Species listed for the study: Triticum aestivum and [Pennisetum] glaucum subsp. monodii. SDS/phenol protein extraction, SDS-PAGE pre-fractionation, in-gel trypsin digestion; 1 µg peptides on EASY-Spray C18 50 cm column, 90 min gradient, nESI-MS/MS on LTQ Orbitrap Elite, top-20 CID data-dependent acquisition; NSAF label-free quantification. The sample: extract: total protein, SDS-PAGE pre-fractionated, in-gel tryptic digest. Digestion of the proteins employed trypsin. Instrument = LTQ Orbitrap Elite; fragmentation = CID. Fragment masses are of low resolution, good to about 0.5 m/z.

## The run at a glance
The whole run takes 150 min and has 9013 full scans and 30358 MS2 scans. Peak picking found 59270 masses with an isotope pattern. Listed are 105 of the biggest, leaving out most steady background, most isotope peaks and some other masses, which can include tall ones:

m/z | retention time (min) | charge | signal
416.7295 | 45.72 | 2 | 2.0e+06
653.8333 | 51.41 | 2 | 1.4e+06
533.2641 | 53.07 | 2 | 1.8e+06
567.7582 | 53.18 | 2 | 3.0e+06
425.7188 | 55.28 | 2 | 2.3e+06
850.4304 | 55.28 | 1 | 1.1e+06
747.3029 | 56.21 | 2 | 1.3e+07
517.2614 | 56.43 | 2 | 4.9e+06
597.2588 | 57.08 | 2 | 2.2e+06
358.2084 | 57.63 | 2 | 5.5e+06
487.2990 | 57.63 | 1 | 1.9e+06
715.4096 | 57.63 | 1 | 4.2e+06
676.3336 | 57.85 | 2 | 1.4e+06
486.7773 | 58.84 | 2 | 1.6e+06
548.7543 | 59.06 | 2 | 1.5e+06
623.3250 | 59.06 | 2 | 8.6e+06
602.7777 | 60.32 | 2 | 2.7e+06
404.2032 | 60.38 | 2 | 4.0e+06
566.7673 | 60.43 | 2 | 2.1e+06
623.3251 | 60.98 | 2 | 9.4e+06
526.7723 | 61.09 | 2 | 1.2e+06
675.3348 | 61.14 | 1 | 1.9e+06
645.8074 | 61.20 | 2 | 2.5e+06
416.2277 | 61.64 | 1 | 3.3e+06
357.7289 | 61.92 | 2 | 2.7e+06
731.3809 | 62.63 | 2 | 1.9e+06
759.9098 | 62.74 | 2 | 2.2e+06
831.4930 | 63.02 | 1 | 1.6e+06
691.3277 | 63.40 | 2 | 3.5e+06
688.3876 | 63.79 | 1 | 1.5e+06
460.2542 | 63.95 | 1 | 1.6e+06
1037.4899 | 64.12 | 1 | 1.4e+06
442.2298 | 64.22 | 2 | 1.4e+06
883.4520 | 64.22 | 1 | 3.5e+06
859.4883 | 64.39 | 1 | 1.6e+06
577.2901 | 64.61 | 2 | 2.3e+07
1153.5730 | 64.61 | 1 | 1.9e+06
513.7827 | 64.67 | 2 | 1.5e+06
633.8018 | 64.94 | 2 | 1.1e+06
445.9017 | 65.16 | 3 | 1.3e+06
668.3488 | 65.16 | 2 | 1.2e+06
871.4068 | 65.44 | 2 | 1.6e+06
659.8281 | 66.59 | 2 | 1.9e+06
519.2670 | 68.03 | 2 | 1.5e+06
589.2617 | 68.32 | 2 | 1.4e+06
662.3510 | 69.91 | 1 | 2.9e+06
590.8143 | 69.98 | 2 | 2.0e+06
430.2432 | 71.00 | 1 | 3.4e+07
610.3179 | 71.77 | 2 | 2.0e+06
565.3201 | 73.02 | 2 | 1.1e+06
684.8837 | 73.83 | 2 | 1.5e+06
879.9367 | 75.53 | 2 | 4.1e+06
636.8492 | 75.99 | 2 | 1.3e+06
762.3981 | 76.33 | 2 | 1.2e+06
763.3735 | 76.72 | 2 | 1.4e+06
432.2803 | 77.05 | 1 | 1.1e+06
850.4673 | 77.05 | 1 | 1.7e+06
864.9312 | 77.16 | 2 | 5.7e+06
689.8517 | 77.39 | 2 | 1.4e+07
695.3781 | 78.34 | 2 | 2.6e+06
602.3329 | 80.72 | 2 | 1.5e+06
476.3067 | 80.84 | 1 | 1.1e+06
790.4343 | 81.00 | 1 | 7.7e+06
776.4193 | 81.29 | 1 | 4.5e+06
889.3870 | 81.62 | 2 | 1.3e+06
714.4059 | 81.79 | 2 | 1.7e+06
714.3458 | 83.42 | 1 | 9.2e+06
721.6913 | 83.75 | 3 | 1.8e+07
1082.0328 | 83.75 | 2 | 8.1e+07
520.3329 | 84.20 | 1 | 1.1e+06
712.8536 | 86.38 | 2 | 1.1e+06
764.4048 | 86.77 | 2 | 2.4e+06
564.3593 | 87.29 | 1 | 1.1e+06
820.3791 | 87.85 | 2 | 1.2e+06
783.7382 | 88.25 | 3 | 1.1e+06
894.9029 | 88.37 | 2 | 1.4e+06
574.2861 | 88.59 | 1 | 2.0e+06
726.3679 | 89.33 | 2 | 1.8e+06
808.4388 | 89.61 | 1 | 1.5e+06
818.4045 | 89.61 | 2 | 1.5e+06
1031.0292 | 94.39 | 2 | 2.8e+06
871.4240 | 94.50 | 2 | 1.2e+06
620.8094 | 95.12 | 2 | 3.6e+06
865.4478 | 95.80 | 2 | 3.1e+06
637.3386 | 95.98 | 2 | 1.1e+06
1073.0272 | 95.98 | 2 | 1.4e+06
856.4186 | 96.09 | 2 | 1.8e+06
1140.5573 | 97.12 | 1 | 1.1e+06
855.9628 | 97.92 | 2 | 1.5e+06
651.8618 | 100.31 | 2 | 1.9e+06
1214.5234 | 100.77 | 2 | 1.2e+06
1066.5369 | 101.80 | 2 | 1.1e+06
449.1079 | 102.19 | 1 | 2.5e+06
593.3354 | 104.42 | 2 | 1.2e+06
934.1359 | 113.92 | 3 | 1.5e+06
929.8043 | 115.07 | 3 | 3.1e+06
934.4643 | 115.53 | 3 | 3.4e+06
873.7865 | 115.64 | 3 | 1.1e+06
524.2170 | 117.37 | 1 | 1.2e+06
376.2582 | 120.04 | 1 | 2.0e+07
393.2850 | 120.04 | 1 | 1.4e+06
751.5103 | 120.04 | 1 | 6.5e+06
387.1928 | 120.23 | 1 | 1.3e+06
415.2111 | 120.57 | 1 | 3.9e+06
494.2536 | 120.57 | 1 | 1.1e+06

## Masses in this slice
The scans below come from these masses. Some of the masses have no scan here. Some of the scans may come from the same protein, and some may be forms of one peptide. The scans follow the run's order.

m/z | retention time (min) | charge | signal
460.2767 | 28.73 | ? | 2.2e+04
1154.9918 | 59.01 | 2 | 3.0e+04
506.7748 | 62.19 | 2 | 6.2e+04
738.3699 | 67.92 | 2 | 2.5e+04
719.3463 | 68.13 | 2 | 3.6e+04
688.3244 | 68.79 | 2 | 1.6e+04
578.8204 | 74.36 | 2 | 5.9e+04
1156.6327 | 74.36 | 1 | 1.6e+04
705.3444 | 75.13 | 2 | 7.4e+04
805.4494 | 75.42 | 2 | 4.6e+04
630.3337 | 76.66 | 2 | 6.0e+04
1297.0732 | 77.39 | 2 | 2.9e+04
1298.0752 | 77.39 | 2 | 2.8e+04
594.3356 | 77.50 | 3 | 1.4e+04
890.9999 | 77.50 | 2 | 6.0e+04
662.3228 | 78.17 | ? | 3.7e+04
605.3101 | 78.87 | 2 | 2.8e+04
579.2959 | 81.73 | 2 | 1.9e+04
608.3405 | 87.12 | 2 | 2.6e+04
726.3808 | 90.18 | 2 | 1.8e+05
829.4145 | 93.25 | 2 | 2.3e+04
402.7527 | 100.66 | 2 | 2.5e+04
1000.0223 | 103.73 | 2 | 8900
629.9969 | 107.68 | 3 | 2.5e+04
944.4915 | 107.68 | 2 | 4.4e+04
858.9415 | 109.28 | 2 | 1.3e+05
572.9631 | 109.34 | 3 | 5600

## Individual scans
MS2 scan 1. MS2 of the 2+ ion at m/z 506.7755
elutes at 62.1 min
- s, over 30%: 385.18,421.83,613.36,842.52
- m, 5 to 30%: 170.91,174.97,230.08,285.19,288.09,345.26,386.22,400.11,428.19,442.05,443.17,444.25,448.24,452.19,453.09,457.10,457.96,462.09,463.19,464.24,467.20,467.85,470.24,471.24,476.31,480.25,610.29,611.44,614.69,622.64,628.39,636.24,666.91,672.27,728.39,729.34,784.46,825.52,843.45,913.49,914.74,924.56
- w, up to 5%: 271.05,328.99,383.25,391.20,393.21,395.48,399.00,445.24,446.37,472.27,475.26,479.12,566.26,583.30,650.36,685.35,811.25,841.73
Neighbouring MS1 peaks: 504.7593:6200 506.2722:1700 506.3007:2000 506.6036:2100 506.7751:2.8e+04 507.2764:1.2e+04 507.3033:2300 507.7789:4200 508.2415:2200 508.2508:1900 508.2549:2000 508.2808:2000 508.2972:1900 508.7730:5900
Candidates:
* VANDDLPIR - 99%
Assigned peaks: 170.91 [b2+], 174.97 [y1+], 285.19 [b3+], 288.09 [y2+], 383.25 [b4-NH3+], 385.18 [y3+], 386.22 [y3+ isotope], 400.11 [b4+], 421.83 [y7++], 457.10 [y8++], 610.29 [b6-H2O+], 613.36 [y5+], 628.39 [b6+], 728.39 [y6+], 729.34 [y6+ isotope], 842.52 [y7+], 843.45 [y7+ isotope], 913.49 [y8+]

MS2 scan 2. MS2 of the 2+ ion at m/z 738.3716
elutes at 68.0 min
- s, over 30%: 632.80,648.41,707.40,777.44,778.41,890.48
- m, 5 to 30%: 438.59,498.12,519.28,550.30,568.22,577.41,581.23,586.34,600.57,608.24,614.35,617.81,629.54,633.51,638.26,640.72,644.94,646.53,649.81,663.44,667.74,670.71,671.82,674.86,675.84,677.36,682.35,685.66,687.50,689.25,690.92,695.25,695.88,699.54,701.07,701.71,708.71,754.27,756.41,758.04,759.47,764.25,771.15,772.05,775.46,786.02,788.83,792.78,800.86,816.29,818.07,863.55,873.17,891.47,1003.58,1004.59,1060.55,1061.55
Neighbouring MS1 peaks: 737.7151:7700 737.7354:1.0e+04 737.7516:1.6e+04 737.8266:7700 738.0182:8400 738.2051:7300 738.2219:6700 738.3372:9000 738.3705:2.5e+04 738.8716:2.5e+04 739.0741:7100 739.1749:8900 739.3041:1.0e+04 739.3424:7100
Candidates:
* LSSQGLIEESEGAR - 99%
Assigned peaks: 519.28 [y5+], 586.34 [b6+], 648.41 [y6+], 699.54 [b7+], 777.44 [y7+], 778.41 [y7+ isotope], 890.48 [y8+], 891.47 [y8+ isotope], 1003.58 [y9+], 1004.59 [y9+ isotope], 1060.55 [y10+], 1061.55 [y10+ isotope]

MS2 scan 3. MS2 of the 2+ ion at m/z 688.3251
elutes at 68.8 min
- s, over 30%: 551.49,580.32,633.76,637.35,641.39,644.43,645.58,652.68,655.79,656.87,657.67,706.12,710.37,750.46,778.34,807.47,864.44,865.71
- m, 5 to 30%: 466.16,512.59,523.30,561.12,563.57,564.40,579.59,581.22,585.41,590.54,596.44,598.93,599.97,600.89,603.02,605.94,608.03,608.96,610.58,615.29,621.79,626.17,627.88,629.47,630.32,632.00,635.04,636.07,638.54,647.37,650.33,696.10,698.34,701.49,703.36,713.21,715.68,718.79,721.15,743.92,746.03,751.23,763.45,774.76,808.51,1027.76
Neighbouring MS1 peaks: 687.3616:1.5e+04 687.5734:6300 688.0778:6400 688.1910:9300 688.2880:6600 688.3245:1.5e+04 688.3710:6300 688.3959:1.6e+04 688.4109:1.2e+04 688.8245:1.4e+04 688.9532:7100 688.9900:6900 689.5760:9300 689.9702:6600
Candidates:
* FGGSYGGGLGGAYGR - 99%
Assigned peaks: 466.16 [y4+], 523.30 [y5+], 580.32 [y6+], 581.22 [y6+ isotope], 750.46 [y8+], 778.34 [b9-H2O+], 807.47 [y9+], 808.51 [y9+ isotope], 864.44 [y10+]

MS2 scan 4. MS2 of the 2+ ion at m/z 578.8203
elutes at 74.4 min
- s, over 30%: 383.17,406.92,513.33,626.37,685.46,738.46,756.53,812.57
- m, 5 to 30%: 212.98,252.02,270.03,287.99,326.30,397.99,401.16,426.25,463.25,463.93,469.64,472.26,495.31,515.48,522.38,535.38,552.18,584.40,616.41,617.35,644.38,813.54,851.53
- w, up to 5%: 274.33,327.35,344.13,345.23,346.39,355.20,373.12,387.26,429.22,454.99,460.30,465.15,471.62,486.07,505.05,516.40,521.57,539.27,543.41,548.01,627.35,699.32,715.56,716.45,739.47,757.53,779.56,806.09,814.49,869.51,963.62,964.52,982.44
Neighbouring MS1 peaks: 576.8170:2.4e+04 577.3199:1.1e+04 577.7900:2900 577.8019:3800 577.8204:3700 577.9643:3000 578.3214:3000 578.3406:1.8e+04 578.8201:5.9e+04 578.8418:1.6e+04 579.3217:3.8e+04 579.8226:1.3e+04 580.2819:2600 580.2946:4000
Candidates:
* [+42.0106]-ASSLATAPAAVR - 99%
Assigned peaks: 270.03 [b3-H2O+], 274.33 [y2+], 345.23 [y3+], 383.17 [b4-H2O+], 401.16 [b4+], 472.26 [b5+], 495.31 [y5-H2O+], 513.33 [y5+], 522.38 [y11++], 584.40 [y6+], 616.41 [a7+], 626.37 [b7-H2O+], 627.35 [b7-H2O+ isotope], 644.38 [b7+], 685.46 [y7+], 756.53 [y8+], 757.53 [y8+ isotope], 812.57 [b9+], 813.54 [b9+ isotope], 851.53 [y9-H2O+], 869.51 [y9+]

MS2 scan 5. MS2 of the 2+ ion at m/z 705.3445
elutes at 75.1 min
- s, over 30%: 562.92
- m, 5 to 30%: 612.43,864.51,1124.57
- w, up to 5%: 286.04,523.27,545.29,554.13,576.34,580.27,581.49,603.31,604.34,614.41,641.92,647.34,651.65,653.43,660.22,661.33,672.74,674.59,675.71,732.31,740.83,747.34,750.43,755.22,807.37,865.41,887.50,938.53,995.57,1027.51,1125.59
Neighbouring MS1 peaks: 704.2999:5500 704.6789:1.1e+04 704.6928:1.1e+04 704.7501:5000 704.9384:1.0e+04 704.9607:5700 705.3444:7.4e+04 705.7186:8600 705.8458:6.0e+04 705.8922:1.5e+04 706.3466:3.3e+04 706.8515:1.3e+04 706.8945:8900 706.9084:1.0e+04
Candidates:
* DAVPYGGGLGGAYGR - 99%
Assigned peaks: 562.92 [y12++], 580.27 [y6+], 612.43 [y13++], 807.37 [y9+], 864.51 [y10+], 865.41 [y10+ isotope], 1124.57 [y12+], 1125.59 [y12+ isotope]

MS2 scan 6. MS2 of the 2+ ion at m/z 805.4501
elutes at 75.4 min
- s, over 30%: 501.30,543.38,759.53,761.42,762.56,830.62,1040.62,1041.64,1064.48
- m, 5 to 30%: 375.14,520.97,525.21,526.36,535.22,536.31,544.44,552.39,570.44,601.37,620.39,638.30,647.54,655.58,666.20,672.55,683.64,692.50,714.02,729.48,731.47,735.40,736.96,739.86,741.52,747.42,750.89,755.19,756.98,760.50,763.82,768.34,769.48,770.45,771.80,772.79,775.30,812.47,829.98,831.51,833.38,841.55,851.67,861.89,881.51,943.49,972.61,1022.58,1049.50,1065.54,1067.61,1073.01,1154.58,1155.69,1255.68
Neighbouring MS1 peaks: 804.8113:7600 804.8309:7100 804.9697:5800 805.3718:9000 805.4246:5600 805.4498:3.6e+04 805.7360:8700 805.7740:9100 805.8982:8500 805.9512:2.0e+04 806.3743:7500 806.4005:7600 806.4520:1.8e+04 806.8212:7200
Candidates:
* IIGATNPLASEPGTIR - 99%
Assigned peaks: 520.97 [y10++], 543.38 [y5+], 544.44 [y5+ isotope], 552.39 [b6-H2O+], 570.44 [b6+], 672.55 [y6+], 692.50 [y14++], 741.52 [y7-H2O+], 759.53 [y7+], 760.50 [y7+ isotope], 812.47 [y8-H2O+], 830.62 [y8+], 831.51 [y8+ isotope], 851.67 [b9+], 943.49 [y9+], 1040.62 [y10+], 1041.64 [y10+ isotope], 1067.61 [b11+], 1154.58 [y11+], 1155.69 [y11+ isotope], 1255.68 [y12+]

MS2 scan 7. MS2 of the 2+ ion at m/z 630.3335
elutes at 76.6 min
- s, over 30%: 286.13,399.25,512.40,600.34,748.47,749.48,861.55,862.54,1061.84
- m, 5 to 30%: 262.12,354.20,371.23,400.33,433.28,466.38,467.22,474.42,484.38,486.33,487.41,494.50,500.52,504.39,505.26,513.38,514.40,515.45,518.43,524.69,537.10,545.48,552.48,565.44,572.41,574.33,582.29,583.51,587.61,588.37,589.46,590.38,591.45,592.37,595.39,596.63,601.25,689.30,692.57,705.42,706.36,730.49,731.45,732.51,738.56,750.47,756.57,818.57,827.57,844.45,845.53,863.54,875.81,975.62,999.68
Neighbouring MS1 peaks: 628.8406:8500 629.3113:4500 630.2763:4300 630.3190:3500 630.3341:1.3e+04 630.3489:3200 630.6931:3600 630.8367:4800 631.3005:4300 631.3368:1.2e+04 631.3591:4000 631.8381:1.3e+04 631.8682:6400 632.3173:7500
Candidates:
* LGDLLDEAK[+43.0058]SR - 90%
Assigned peaks: 262.12 [y2+], 286.13 [b3+], 371.23 [a4+], 399.25 [b4+], 400.33 [b4+ isotope], 433.28 [y3+], 486.33 [y4-H2O+], 504.39 [y4+], 505.26 [y4+ isotope], 512.40 [b5+], 545.48 [y9++], 731.45 [y6-NH3+], 732.51 [y6-NH3+ isotope], 748.47 [y6+], 749.48 [y6+ isotope], 756.57 [b7+], 827.57 [b8+], 861.55 [y7+]

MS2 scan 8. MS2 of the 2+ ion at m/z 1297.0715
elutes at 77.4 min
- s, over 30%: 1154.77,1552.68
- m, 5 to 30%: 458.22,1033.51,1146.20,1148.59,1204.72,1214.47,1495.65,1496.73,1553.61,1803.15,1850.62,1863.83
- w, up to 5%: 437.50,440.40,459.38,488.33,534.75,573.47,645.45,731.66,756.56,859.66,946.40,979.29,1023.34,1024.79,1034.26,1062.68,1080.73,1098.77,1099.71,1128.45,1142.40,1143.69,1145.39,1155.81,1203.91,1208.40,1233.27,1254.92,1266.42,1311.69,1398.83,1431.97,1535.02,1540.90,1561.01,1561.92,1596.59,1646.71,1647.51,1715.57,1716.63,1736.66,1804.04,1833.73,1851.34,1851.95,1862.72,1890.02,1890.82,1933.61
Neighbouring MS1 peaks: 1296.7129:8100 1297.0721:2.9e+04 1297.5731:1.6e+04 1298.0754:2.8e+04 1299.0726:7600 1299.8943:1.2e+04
Candidates:
* DAVPYGTSSYGPSYDSSGASADPSVR - 99%
Assigned peaks: 440.40 [y4-H2O+], 458.22 [y4+], 459.38 [y4+ isotope], 573.47 [y5+], 859.66 [y9+], 946.40 [y10+], 1023.34 [b10-H2O+], 1033.51 [y11+], 1148.59 [y12+], 1154.77 [y23++], 1311.69 [y13+], 1495.65 [y15+], 1496.73 [y15+ isotope], 1552.68 [y16+], 1553.61 [y16+ isotope], 1647.51 [b16+], 1715.57 [y17+], 1716.63 [b17-H2O+], 1862.72 [b19+], 1890.02 [y19+]

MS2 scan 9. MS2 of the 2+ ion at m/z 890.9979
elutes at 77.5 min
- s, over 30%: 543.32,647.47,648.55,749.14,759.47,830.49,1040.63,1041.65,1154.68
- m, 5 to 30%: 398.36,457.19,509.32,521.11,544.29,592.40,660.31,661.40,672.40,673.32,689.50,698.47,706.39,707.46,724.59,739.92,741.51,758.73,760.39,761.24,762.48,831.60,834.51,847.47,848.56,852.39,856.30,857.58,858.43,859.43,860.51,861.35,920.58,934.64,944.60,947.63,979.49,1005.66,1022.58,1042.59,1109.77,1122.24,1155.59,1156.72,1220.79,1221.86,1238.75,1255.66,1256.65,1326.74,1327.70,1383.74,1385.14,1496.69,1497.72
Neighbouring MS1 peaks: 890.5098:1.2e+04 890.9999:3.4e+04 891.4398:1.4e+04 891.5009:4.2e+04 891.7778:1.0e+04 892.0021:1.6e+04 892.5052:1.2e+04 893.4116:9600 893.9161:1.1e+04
Compared with scan 6, this peptide measures about 171.10 Da heavier. The peaks in common include scan 6's y5+, y6+, y7+, y8+, y10+, y11+ and y12+. Shifted by that mass: scan 6's b9+ to 1022.58 (b10+ here), b11+ to 1238.75 (b12+ here).
Candidates:
* K[+43.0058]IIGATNPLASEPGTIR - 85%
Assigned peaks: 398.36 [b3+], 509.32 [b5-NH3+], 543.32 [y5+], 544.29 [y5+ isotope], 672.40 [y6+], 673.32 [y6+ isotope], 739.92 [y15-H2O++], 749.14 [y15++], 759.47 [y7+], 760.39 [y7+ isotope], 830.49 [y8+], 831.60 [y8+ isotope], 934.64 [b9-NH3+], 1005.66 [b10-NH3+], 1022.58 [b10+], 1040.63 [y10+], 1041.65 [y10+ isotope], 1109.77 [b11+], 1154.68 [y11+], 1155.59 [y11+ isotope], 1220.79 [b12-H2O+], 1238.75 [b12+], 1255.66 [y12+], 1256.65 [y12+ isotope], 1326.74 [y13+], 1327.70 [y13+ isotope], 1383.74 [y14+], 1496.69 [y15+], 1497.72 [y15+ isotope]

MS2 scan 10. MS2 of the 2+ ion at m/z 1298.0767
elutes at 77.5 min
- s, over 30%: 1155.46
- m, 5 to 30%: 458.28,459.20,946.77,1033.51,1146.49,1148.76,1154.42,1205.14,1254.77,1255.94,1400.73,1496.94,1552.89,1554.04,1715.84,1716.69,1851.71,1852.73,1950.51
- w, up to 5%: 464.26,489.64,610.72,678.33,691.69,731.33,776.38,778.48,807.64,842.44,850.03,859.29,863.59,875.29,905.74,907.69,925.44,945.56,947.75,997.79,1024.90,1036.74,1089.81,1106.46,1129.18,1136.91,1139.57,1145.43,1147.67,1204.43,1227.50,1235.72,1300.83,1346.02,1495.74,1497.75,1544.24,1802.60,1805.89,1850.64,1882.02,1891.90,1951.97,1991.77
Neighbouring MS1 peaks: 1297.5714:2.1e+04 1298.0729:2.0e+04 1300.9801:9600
Candidates:
* DAVPYGTSSYGPSYDSSGASADPSVR picked at isotope +2 - 99%
Assigned peaks: 458.28 [y4+], 731.33 [y7+], 842.44 [y9-NH3+], 945.56 [y19++], 1033.51 [y11+], 1148.76 [y12+], 1495.74 [y15+], 1552.89 [y16+], 1715.84 [y17+]

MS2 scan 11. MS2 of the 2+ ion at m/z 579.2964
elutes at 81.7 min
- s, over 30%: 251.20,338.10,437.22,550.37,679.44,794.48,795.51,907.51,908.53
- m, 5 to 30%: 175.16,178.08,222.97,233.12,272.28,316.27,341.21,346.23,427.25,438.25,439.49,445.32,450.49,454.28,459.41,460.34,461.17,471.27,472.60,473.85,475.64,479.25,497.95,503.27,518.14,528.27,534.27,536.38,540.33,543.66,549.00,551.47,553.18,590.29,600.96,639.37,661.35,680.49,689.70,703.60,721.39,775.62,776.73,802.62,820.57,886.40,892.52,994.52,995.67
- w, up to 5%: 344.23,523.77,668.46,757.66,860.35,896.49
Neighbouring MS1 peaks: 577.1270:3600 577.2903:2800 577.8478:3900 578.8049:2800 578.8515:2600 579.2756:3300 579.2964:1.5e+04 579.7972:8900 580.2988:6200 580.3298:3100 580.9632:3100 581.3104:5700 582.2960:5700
Candidates:
* YSLDEIVYR - 99%
Assigned peaks: 175.16 [y1+], 233.12 [b2-H2O+], 251.20 [b2+], 338.10 [y2+], 346.23 [b3-H2O+], 437.22 [y3+], 438.25 [y3+ isotope], 445.32 [y7-H2O++], 454.28 [y7++], 479.25 [b4+], 497.95 [y8++], 550.37 [y4+], 590.29 [b5-H2O+], 661.35 [y5-H2O+], 679.44 [y5+], 680.49 [y5+ isotope], 721.39 [b6+], 794.48 [y6+], 795.51 [y6+ isotope], 820.57 [b7+], 907.51 [y7+], 908.53 [y7+ isotope], 994.52 [y8+], 995.67 [y8+ isotope]

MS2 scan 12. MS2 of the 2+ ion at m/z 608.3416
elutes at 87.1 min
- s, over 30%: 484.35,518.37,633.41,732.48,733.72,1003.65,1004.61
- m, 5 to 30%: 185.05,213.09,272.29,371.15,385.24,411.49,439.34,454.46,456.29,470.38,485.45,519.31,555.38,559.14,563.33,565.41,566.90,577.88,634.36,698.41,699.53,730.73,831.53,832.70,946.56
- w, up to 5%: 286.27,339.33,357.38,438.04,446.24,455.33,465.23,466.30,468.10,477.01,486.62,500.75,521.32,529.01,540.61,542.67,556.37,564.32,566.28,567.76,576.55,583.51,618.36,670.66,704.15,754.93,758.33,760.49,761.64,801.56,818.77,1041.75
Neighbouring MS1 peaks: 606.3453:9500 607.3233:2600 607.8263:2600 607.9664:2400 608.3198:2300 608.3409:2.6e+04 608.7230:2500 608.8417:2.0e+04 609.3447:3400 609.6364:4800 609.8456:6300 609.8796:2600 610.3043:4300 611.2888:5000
Candidates:
* VIGDVVDPFVR - 99%
Assigned peaks: 213.09 [b2+], 385.24 [b4+], 456.29 [a5+], 484.35 [b5+], 485.45 [b5+ isotope], 518.37 [y4+], 519.31 [y4+ isotope], 555.38 [a6+], 559.14 [y10++], 565.41 [b6-H2O+], 566.28 [b6-H2O+ isotope], 583.51 [b6+], 633.41 [y5+], 634.36 [y5+ isotope], 698.41 [b7+], 699.53 [b7+ isotope], 732.48 [y6+], 831.53 [y7+], 832.70 [y7+ isotope], 946.56 [y8+], 1003.65 [y9+], 1004.61 [y9+ isotope], 1041.75 [b10+]

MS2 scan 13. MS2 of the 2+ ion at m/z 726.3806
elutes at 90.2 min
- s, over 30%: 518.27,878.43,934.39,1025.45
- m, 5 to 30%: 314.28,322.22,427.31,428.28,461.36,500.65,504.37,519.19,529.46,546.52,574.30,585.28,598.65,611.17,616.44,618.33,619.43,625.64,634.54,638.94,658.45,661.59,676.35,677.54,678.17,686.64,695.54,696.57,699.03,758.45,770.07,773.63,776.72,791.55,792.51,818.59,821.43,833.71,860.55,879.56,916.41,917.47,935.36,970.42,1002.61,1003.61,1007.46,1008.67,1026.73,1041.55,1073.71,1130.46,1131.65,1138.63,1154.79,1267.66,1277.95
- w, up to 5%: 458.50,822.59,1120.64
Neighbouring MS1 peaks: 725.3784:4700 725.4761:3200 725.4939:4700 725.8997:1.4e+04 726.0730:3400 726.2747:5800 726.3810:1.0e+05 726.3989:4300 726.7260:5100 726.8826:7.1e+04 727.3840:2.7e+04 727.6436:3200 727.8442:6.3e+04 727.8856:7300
Candidates:
* AIEIFSDGTPVFR - 99%
Assigned peaks: 314.28 [b3+], 322.22 [y2+], 427.31 [b4+], 518.27 [y4+], 519.19 [y4+ isotope], 574.30 [b5+], 619.43 [y5+], 634.54 [y11++], 658.45 [y6-H2O+], 661.59 [b6+], 676.35 [y6+], 677.54 [y6+ isotope], 758.45 [b7-H2O+], 791.55 [y7+], 792.51 [y7+ isotope], 860.55 [y8-H2O+], 878.43 [y8+], 879.56 [y8+ isotope], 916.41 [b9-H2O+], 917.47 [b9-H2O+ isotope], 934.39 [b9+], 935.36 [b9+ isotope], 1007.46 [y9-H2O+], 1025.45 [y9+], 1120.64 [y10-H2O+], 1130.46 [b11+], 1131.65 [b11+ isotope], 1138.63 [y10+], 1267.66 [y11+]

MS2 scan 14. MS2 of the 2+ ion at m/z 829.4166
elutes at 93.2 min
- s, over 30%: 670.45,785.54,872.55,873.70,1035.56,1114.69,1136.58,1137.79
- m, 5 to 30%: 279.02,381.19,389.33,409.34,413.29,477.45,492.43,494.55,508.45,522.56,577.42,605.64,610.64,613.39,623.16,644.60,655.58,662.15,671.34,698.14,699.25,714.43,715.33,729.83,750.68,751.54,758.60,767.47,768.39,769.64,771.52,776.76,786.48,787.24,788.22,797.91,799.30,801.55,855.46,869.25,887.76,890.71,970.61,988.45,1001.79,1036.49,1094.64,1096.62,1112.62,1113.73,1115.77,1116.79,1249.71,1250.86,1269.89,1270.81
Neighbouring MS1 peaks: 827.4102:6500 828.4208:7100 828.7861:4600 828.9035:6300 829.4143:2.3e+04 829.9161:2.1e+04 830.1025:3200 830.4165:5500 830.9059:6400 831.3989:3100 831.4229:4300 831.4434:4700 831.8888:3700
Candidates:
* GFGFITYSDPAIVDR - 99%
Assigned peaks: 381.19 [a4+], 389.33 [y3+], 409.34 [b4+], 670.45 [y6+], 671.34 [y6+ isotope], 699.25 [y12++], 767.47 [y7-H2O+], 768.39 [b7-H2O+ or y7-NH3+], 785.54 [y7+], 786.48 [b7+], 872.55 [y8+], 873.70 [y8+ isotope], 970.61 [b9-H2O+], 988.45 [b9+], 1035.56 [y9+], 1036.49 [y9+ isotope], 1136.58 [y10+], 1249.71 [y11+], 1250.86 [y11+ isotope]

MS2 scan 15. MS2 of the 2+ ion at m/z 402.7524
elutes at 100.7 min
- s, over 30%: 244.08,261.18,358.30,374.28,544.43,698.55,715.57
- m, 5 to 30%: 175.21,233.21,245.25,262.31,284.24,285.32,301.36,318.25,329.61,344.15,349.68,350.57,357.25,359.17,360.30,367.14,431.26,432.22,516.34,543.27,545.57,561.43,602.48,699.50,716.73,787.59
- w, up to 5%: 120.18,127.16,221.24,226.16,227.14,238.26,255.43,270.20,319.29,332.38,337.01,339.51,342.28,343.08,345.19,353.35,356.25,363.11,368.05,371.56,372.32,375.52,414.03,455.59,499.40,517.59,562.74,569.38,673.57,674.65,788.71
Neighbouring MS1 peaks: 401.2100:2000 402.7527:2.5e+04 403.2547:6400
Candidates:
* LLFLGNK - 30%
* FLLGLNK - 15%
* FLIGLNK - 15%
Assigned peaks (best match): 120.18 [F immonium], 261.18 [y2+], 318.25 [y3+], 356.25 [b3-H2O+], 357.25 [b3-NH3+], 374.28 [b3+], 431.26 [y4+], 432.22 [y4+ isotope], 516.34 [a5+], 544.43 [b5+], 545.57 [b5+ isotope]

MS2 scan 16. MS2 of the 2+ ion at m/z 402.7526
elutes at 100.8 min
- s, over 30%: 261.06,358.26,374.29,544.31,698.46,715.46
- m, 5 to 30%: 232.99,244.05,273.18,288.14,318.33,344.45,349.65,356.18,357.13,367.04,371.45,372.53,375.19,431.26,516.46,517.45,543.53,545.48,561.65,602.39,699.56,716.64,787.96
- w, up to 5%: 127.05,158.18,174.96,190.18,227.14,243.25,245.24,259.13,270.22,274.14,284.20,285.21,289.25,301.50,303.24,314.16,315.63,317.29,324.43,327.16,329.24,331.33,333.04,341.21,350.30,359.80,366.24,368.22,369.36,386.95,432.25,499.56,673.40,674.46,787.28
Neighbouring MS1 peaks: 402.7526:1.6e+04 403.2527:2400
Candidates:
* FLLGLNK - 45%
* FLIGLNK - 45%
* LLFLGNK - 5%
Assigned peaks (best match): 244.05 [y2-NH3+ or b2-NH3+], 261.06 [y2+ or b2+], 357.13 [y3-NH3+ or b3-NH3+], 374.29 [y3+ or b3+], 431.26 [y4+ or b4+], 544.31 [y5+], 545.48 [y5+ isotope]

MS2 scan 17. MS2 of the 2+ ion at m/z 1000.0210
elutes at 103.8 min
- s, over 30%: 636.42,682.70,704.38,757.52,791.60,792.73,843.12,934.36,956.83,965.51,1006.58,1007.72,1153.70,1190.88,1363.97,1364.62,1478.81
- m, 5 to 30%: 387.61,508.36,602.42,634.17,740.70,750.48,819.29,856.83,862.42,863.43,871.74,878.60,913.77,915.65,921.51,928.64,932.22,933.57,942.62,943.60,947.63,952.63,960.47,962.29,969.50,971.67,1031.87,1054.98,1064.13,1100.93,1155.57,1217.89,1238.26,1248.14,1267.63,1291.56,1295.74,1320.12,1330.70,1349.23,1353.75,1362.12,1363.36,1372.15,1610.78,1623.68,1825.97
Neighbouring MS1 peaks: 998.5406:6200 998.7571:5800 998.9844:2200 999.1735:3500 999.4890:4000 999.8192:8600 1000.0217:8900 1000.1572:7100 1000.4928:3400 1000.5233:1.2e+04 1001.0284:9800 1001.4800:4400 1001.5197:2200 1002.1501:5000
Candidates:
* YIIMDPLFSQSPVGYIR - 99%
Assigned peaks: 508.36 [y4+], 634.17 [y11++], 636.42 [b5+], 682.70 [y12++], 704.38 [y6+], 791.60 [y7+], 792.73 [y7+ isotope], 1006.58 [y9+], 1007.72 [y9+ isotope], 1153.70 [y10+], 1295.74 [b11+], 1363.97 [y12+], 1478.81 [y13+]

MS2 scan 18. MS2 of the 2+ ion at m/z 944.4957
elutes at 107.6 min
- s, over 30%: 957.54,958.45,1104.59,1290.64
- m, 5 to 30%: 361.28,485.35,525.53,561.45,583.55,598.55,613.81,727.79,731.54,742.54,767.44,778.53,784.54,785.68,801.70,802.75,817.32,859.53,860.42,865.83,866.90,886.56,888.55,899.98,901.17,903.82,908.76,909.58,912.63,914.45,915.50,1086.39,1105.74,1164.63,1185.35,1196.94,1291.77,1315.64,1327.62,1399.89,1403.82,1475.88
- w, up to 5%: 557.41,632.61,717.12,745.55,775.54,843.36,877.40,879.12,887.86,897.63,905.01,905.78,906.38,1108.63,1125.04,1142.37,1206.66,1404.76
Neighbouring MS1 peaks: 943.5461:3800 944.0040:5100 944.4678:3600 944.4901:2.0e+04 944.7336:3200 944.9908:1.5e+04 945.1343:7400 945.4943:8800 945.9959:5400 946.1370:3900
Candidates:
* K[+43.0058]EIALWFPEGIAEWR - 80%
* [+43.0058]-KEIALWFPEGIAEWR - 5%
Assigned peaks (best match): 361.28 [y2+], 485.35 [b4+], 561.45 [y4+], 598.55 [b5+], 731.54 [y6+], 767.44 [b6-NH3+], 784.54 [b6+], 843.36 [y7-NH3+], 860.42 [y7+], 914.45 [b7-NH3+], 915.50 [b7-NH3+ isotope], 957.54 [y8+], 958.45 [y8+ isotope], 1104.59 [y9+], 1105.74 [y9+ isotope], 1290.64 [y10+], 1291.77 [y10+ isotope], 1327.62 [b11+], 1403.82 [y11+], 1404.76 [y11+ isotope]

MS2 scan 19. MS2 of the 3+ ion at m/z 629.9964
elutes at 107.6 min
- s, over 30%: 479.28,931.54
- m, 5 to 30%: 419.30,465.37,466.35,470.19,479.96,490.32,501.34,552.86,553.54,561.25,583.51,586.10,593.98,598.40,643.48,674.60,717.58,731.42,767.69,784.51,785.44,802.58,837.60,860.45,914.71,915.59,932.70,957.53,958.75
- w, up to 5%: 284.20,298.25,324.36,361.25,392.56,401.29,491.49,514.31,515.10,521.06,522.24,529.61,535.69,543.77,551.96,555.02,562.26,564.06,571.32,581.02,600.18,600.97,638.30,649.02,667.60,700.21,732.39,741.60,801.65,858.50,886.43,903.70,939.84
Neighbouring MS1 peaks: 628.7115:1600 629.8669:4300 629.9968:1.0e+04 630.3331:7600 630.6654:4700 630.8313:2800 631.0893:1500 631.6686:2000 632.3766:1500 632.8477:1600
Candidates:
* K[+43.0058]EIALWFPEGIAEWR - 55%
* [+43.0058]-KEIALWFPEGIAEWR - 30%
Assigned peaks (best match): 284.20 [b2-NH3+], 361.25 [y2+], 466.35 [b7++], 479.28 [y8++], 490.32 [y3+], 491.49 [y3+ isotope], 552.86 [y9++], 561.25 [y4+], 562.26 [y4+ isotope], 598.40 [b5+], 731.42 [y6+], 732.39 [y6+ isotope], 784.51 [b6+], 785.44 [b6+ isotope], 860.45 [y7+], 931.54 [b7+], 932.70 [b7+ isotope], 957.53 [y8+]

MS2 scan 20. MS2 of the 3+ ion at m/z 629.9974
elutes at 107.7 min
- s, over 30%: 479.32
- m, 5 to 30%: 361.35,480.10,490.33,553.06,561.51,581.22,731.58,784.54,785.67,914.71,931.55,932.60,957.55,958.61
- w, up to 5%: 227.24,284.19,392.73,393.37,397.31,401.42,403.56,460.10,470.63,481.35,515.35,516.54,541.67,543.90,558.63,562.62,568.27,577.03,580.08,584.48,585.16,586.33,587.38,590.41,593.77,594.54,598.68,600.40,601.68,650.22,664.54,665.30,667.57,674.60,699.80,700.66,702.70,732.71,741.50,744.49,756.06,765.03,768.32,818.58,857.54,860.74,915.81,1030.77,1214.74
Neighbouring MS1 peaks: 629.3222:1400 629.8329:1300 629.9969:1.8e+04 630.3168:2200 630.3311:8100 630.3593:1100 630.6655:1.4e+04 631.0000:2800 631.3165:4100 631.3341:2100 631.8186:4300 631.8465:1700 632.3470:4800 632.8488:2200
Candidates:
* K[+43.0058]EIALWFPEGIAEWR - 55%
* [+43.0058]-KEIALWFPEGIAEWR - 35%
Assigned peaks (best match): 284.19 [b2-NH3+], 361.35 [y2+], 397.31 [b3-NH3+], 479.32 [y8++], 490.33 [y3+], 553.06 [y9++], 561.51 [y4+], 562.62 [y4+ isotope], 598.68 [b5+], 664.54 [b11++], 674.60 [y5+], 702.70 [y11++], 731.58 [y6+], 732.71 [y6+ isotope], 784.54 [b6+], 785.67 [b6+ isotope], 857.54 [b14++], 860.74 [y7+], 914.71 [b7-NH3+], 915.81 [b7-NH3+ isotope], 931.55 [b7+], 932.60 [b7+ isotope], 957.55 [y8+], 958.61 [y8+ isotope], 1214.74 [b10+]

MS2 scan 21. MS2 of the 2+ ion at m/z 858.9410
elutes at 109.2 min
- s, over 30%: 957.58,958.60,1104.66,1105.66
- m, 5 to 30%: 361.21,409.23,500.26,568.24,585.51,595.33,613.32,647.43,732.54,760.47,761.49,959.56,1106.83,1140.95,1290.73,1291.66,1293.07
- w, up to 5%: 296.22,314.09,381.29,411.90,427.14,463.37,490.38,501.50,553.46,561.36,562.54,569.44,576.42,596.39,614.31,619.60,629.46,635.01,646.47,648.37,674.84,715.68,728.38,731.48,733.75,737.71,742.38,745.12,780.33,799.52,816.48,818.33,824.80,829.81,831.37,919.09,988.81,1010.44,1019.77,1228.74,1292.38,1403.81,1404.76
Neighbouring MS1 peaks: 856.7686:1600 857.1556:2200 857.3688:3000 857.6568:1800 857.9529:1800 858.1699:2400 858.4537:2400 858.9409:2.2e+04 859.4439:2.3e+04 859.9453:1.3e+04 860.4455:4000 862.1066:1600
Candidates:
* EIALWFPEGIAEWR - 99%
Assigned peaks: 296.22 [b3-H2O+], 361.21 [y2+], 409.23 [b4-H2O+], 490.38 [y3+], 561.36 [y4+], 585.51 [a5+], 595.33 [b5-H2O+], 613.32 [b5+], 614.31 [b5+ isotope], 731.48 [y6+], 732.54 [a6+], 742.38 [b6-H2O+], 760.47 [b6+], 761.49 [b6+ isotope], 957.58 [y8+], 958.60 [y8+ isotope], 1104.66 [y9+], 1105.66 [y9+ isotope], 1290.73 [y10+], 1291.66 [y10+ isotope]

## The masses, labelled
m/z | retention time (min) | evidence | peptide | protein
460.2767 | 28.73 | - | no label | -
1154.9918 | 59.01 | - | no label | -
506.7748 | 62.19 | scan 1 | VANDDLPIR | aldehyde oxidase (A0A9R1HNV4)
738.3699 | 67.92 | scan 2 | LSSQGLIEESEGAR | arginine--tRNA ligase (A0A9R1IUZ8)
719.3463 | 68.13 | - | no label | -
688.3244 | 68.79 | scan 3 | FGGSYGGGLGGAYGR | RRM domain-containing protein (A0A3B6PRC9)
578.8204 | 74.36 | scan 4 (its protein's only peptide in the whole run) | [+42.0106]-ASSLATAPAAVR | Prefoldin subunit 6 (A0A9R1FGL5) (rests on one peptide)
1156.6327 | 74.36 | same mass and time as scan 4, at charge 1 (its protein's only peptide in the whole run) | [+42.0106]-ASSLATAPAAVR | Prefoldin subunit 6 (A0A9R1FGL5) (rests on one peptide)
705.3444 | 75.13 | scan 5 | DAVPYGGGLGGAYGR | RRM domain-containing protein (A0A3B6PRC9)
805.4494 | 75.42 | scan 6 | IIGATNPLASEPGTIR | Nucleoside diphosphate kinase (A0A9R1DNM5)
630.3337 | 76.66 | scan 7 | LGDLLDEAK[+43.0058]SR | arginine--tRNA ligase (A0A9R1IUZ8)
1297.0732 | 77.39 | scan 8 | DAVPYGTSSYGPSYDSSGASADPSVR | RRM domain-containing protein (A0A3B6PRC9)
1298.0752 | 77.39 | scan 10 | DAVPYGTSSYGPSYDSSGASADPSVR picked at isotope +2 | RRM domain-containing protein (A0A3B6PRC9)
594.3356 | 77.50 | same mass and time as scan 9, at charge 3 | K[+43.0058]IIGATNPLASEPGTIR | Nucleoside diphosphate kinase (A0A9R1DNM5)
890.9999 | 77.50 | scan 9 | K[+43.0058]IIGATNPLASEPGTIR | Nucleoside diphosphate kinase (A0A9R1DNM5)
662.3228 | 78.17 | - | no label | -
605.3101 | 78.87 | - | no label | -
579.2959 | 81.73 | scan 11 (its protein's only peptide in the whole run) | YSLDEIVYR | threonine synthase (A0A3B5Y5U7) (rests on one peptide)
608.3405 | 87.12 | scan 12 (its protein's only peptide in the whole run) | VIGDVVDPFVR | Uncharacterized protein (A0A3B6FN20) (rests on one peptide)
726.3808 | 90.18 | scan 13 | AIEIFSDGTPVFR | aldehyde oxidase (A0A9R1HNV4)
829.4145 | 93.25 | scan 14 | GFGFITYSDPAIVDR | RRM domain-containing protein (A0A3B6PRC9)
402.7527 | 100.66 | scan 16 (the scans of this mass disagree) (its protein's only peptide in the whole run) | FLLGLNK (I or L uncertain) | Ubiquitin-like domain-containing protein (A0A9R1G483) (rests on one peptide)
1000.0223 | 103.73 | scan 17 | YIIMDPLFSQSPVGYIR | Phospholipid scramblase (A0A9R1EWU5)
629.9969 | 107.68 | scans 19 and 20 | K[+43.0058]EIALWFPEGIAEWR (site uncertain) | Nucleoside diphosphate kinase (A0A9R1DNM5)
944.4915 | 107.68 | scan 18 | K[+43.0058]EIALWFPEGIAEWR (site uncertain) | Nucleoside diphosphate kinase (A0A9R1DNM5)
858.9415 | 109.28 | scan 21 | EIALWFPEGIAEWR | Nucleoside diphosphate kinase (A0A9R1DNM5)
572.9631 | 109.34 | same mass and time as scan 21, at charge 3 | EIALWFPEGIAEWR | Nucleoside diphosphate kinase (A0A9R1DNM5)

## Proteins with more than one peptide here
- Scans 1 and 13: 2 peptides of aldehyde oxidase (CFC21_073873, A0A9R1HNV4, Triticum aestivum). These scans cover residues 321-333 and 553-561 of its 1344 residues.
- Scans 2 and 7: 2 peptides of arginine--tRNA ligase (CFC21_010788, A0A9R1IUZ8, Triticum aestivum). These scans cover residues 355-368 and 472-482 of its 663 residues.
- Scans 3, 5, 8, 10 and 14: 4 peptides of RRM domain-containing protein (LOC123138129, A0A3B6PRC9, Triticum aestivum). These scans cover residues 52-66 and 288-343 of its 373 residues.
- Scans 6, 9, 18, 19, 20 and 21: 4 peptides of Nucleoside diphosphate kinase (CFC21_011909, A0A9R1DNM5, Triticum aestivum). These scans cover residues 88-104 and 127-141 of its 151 residues.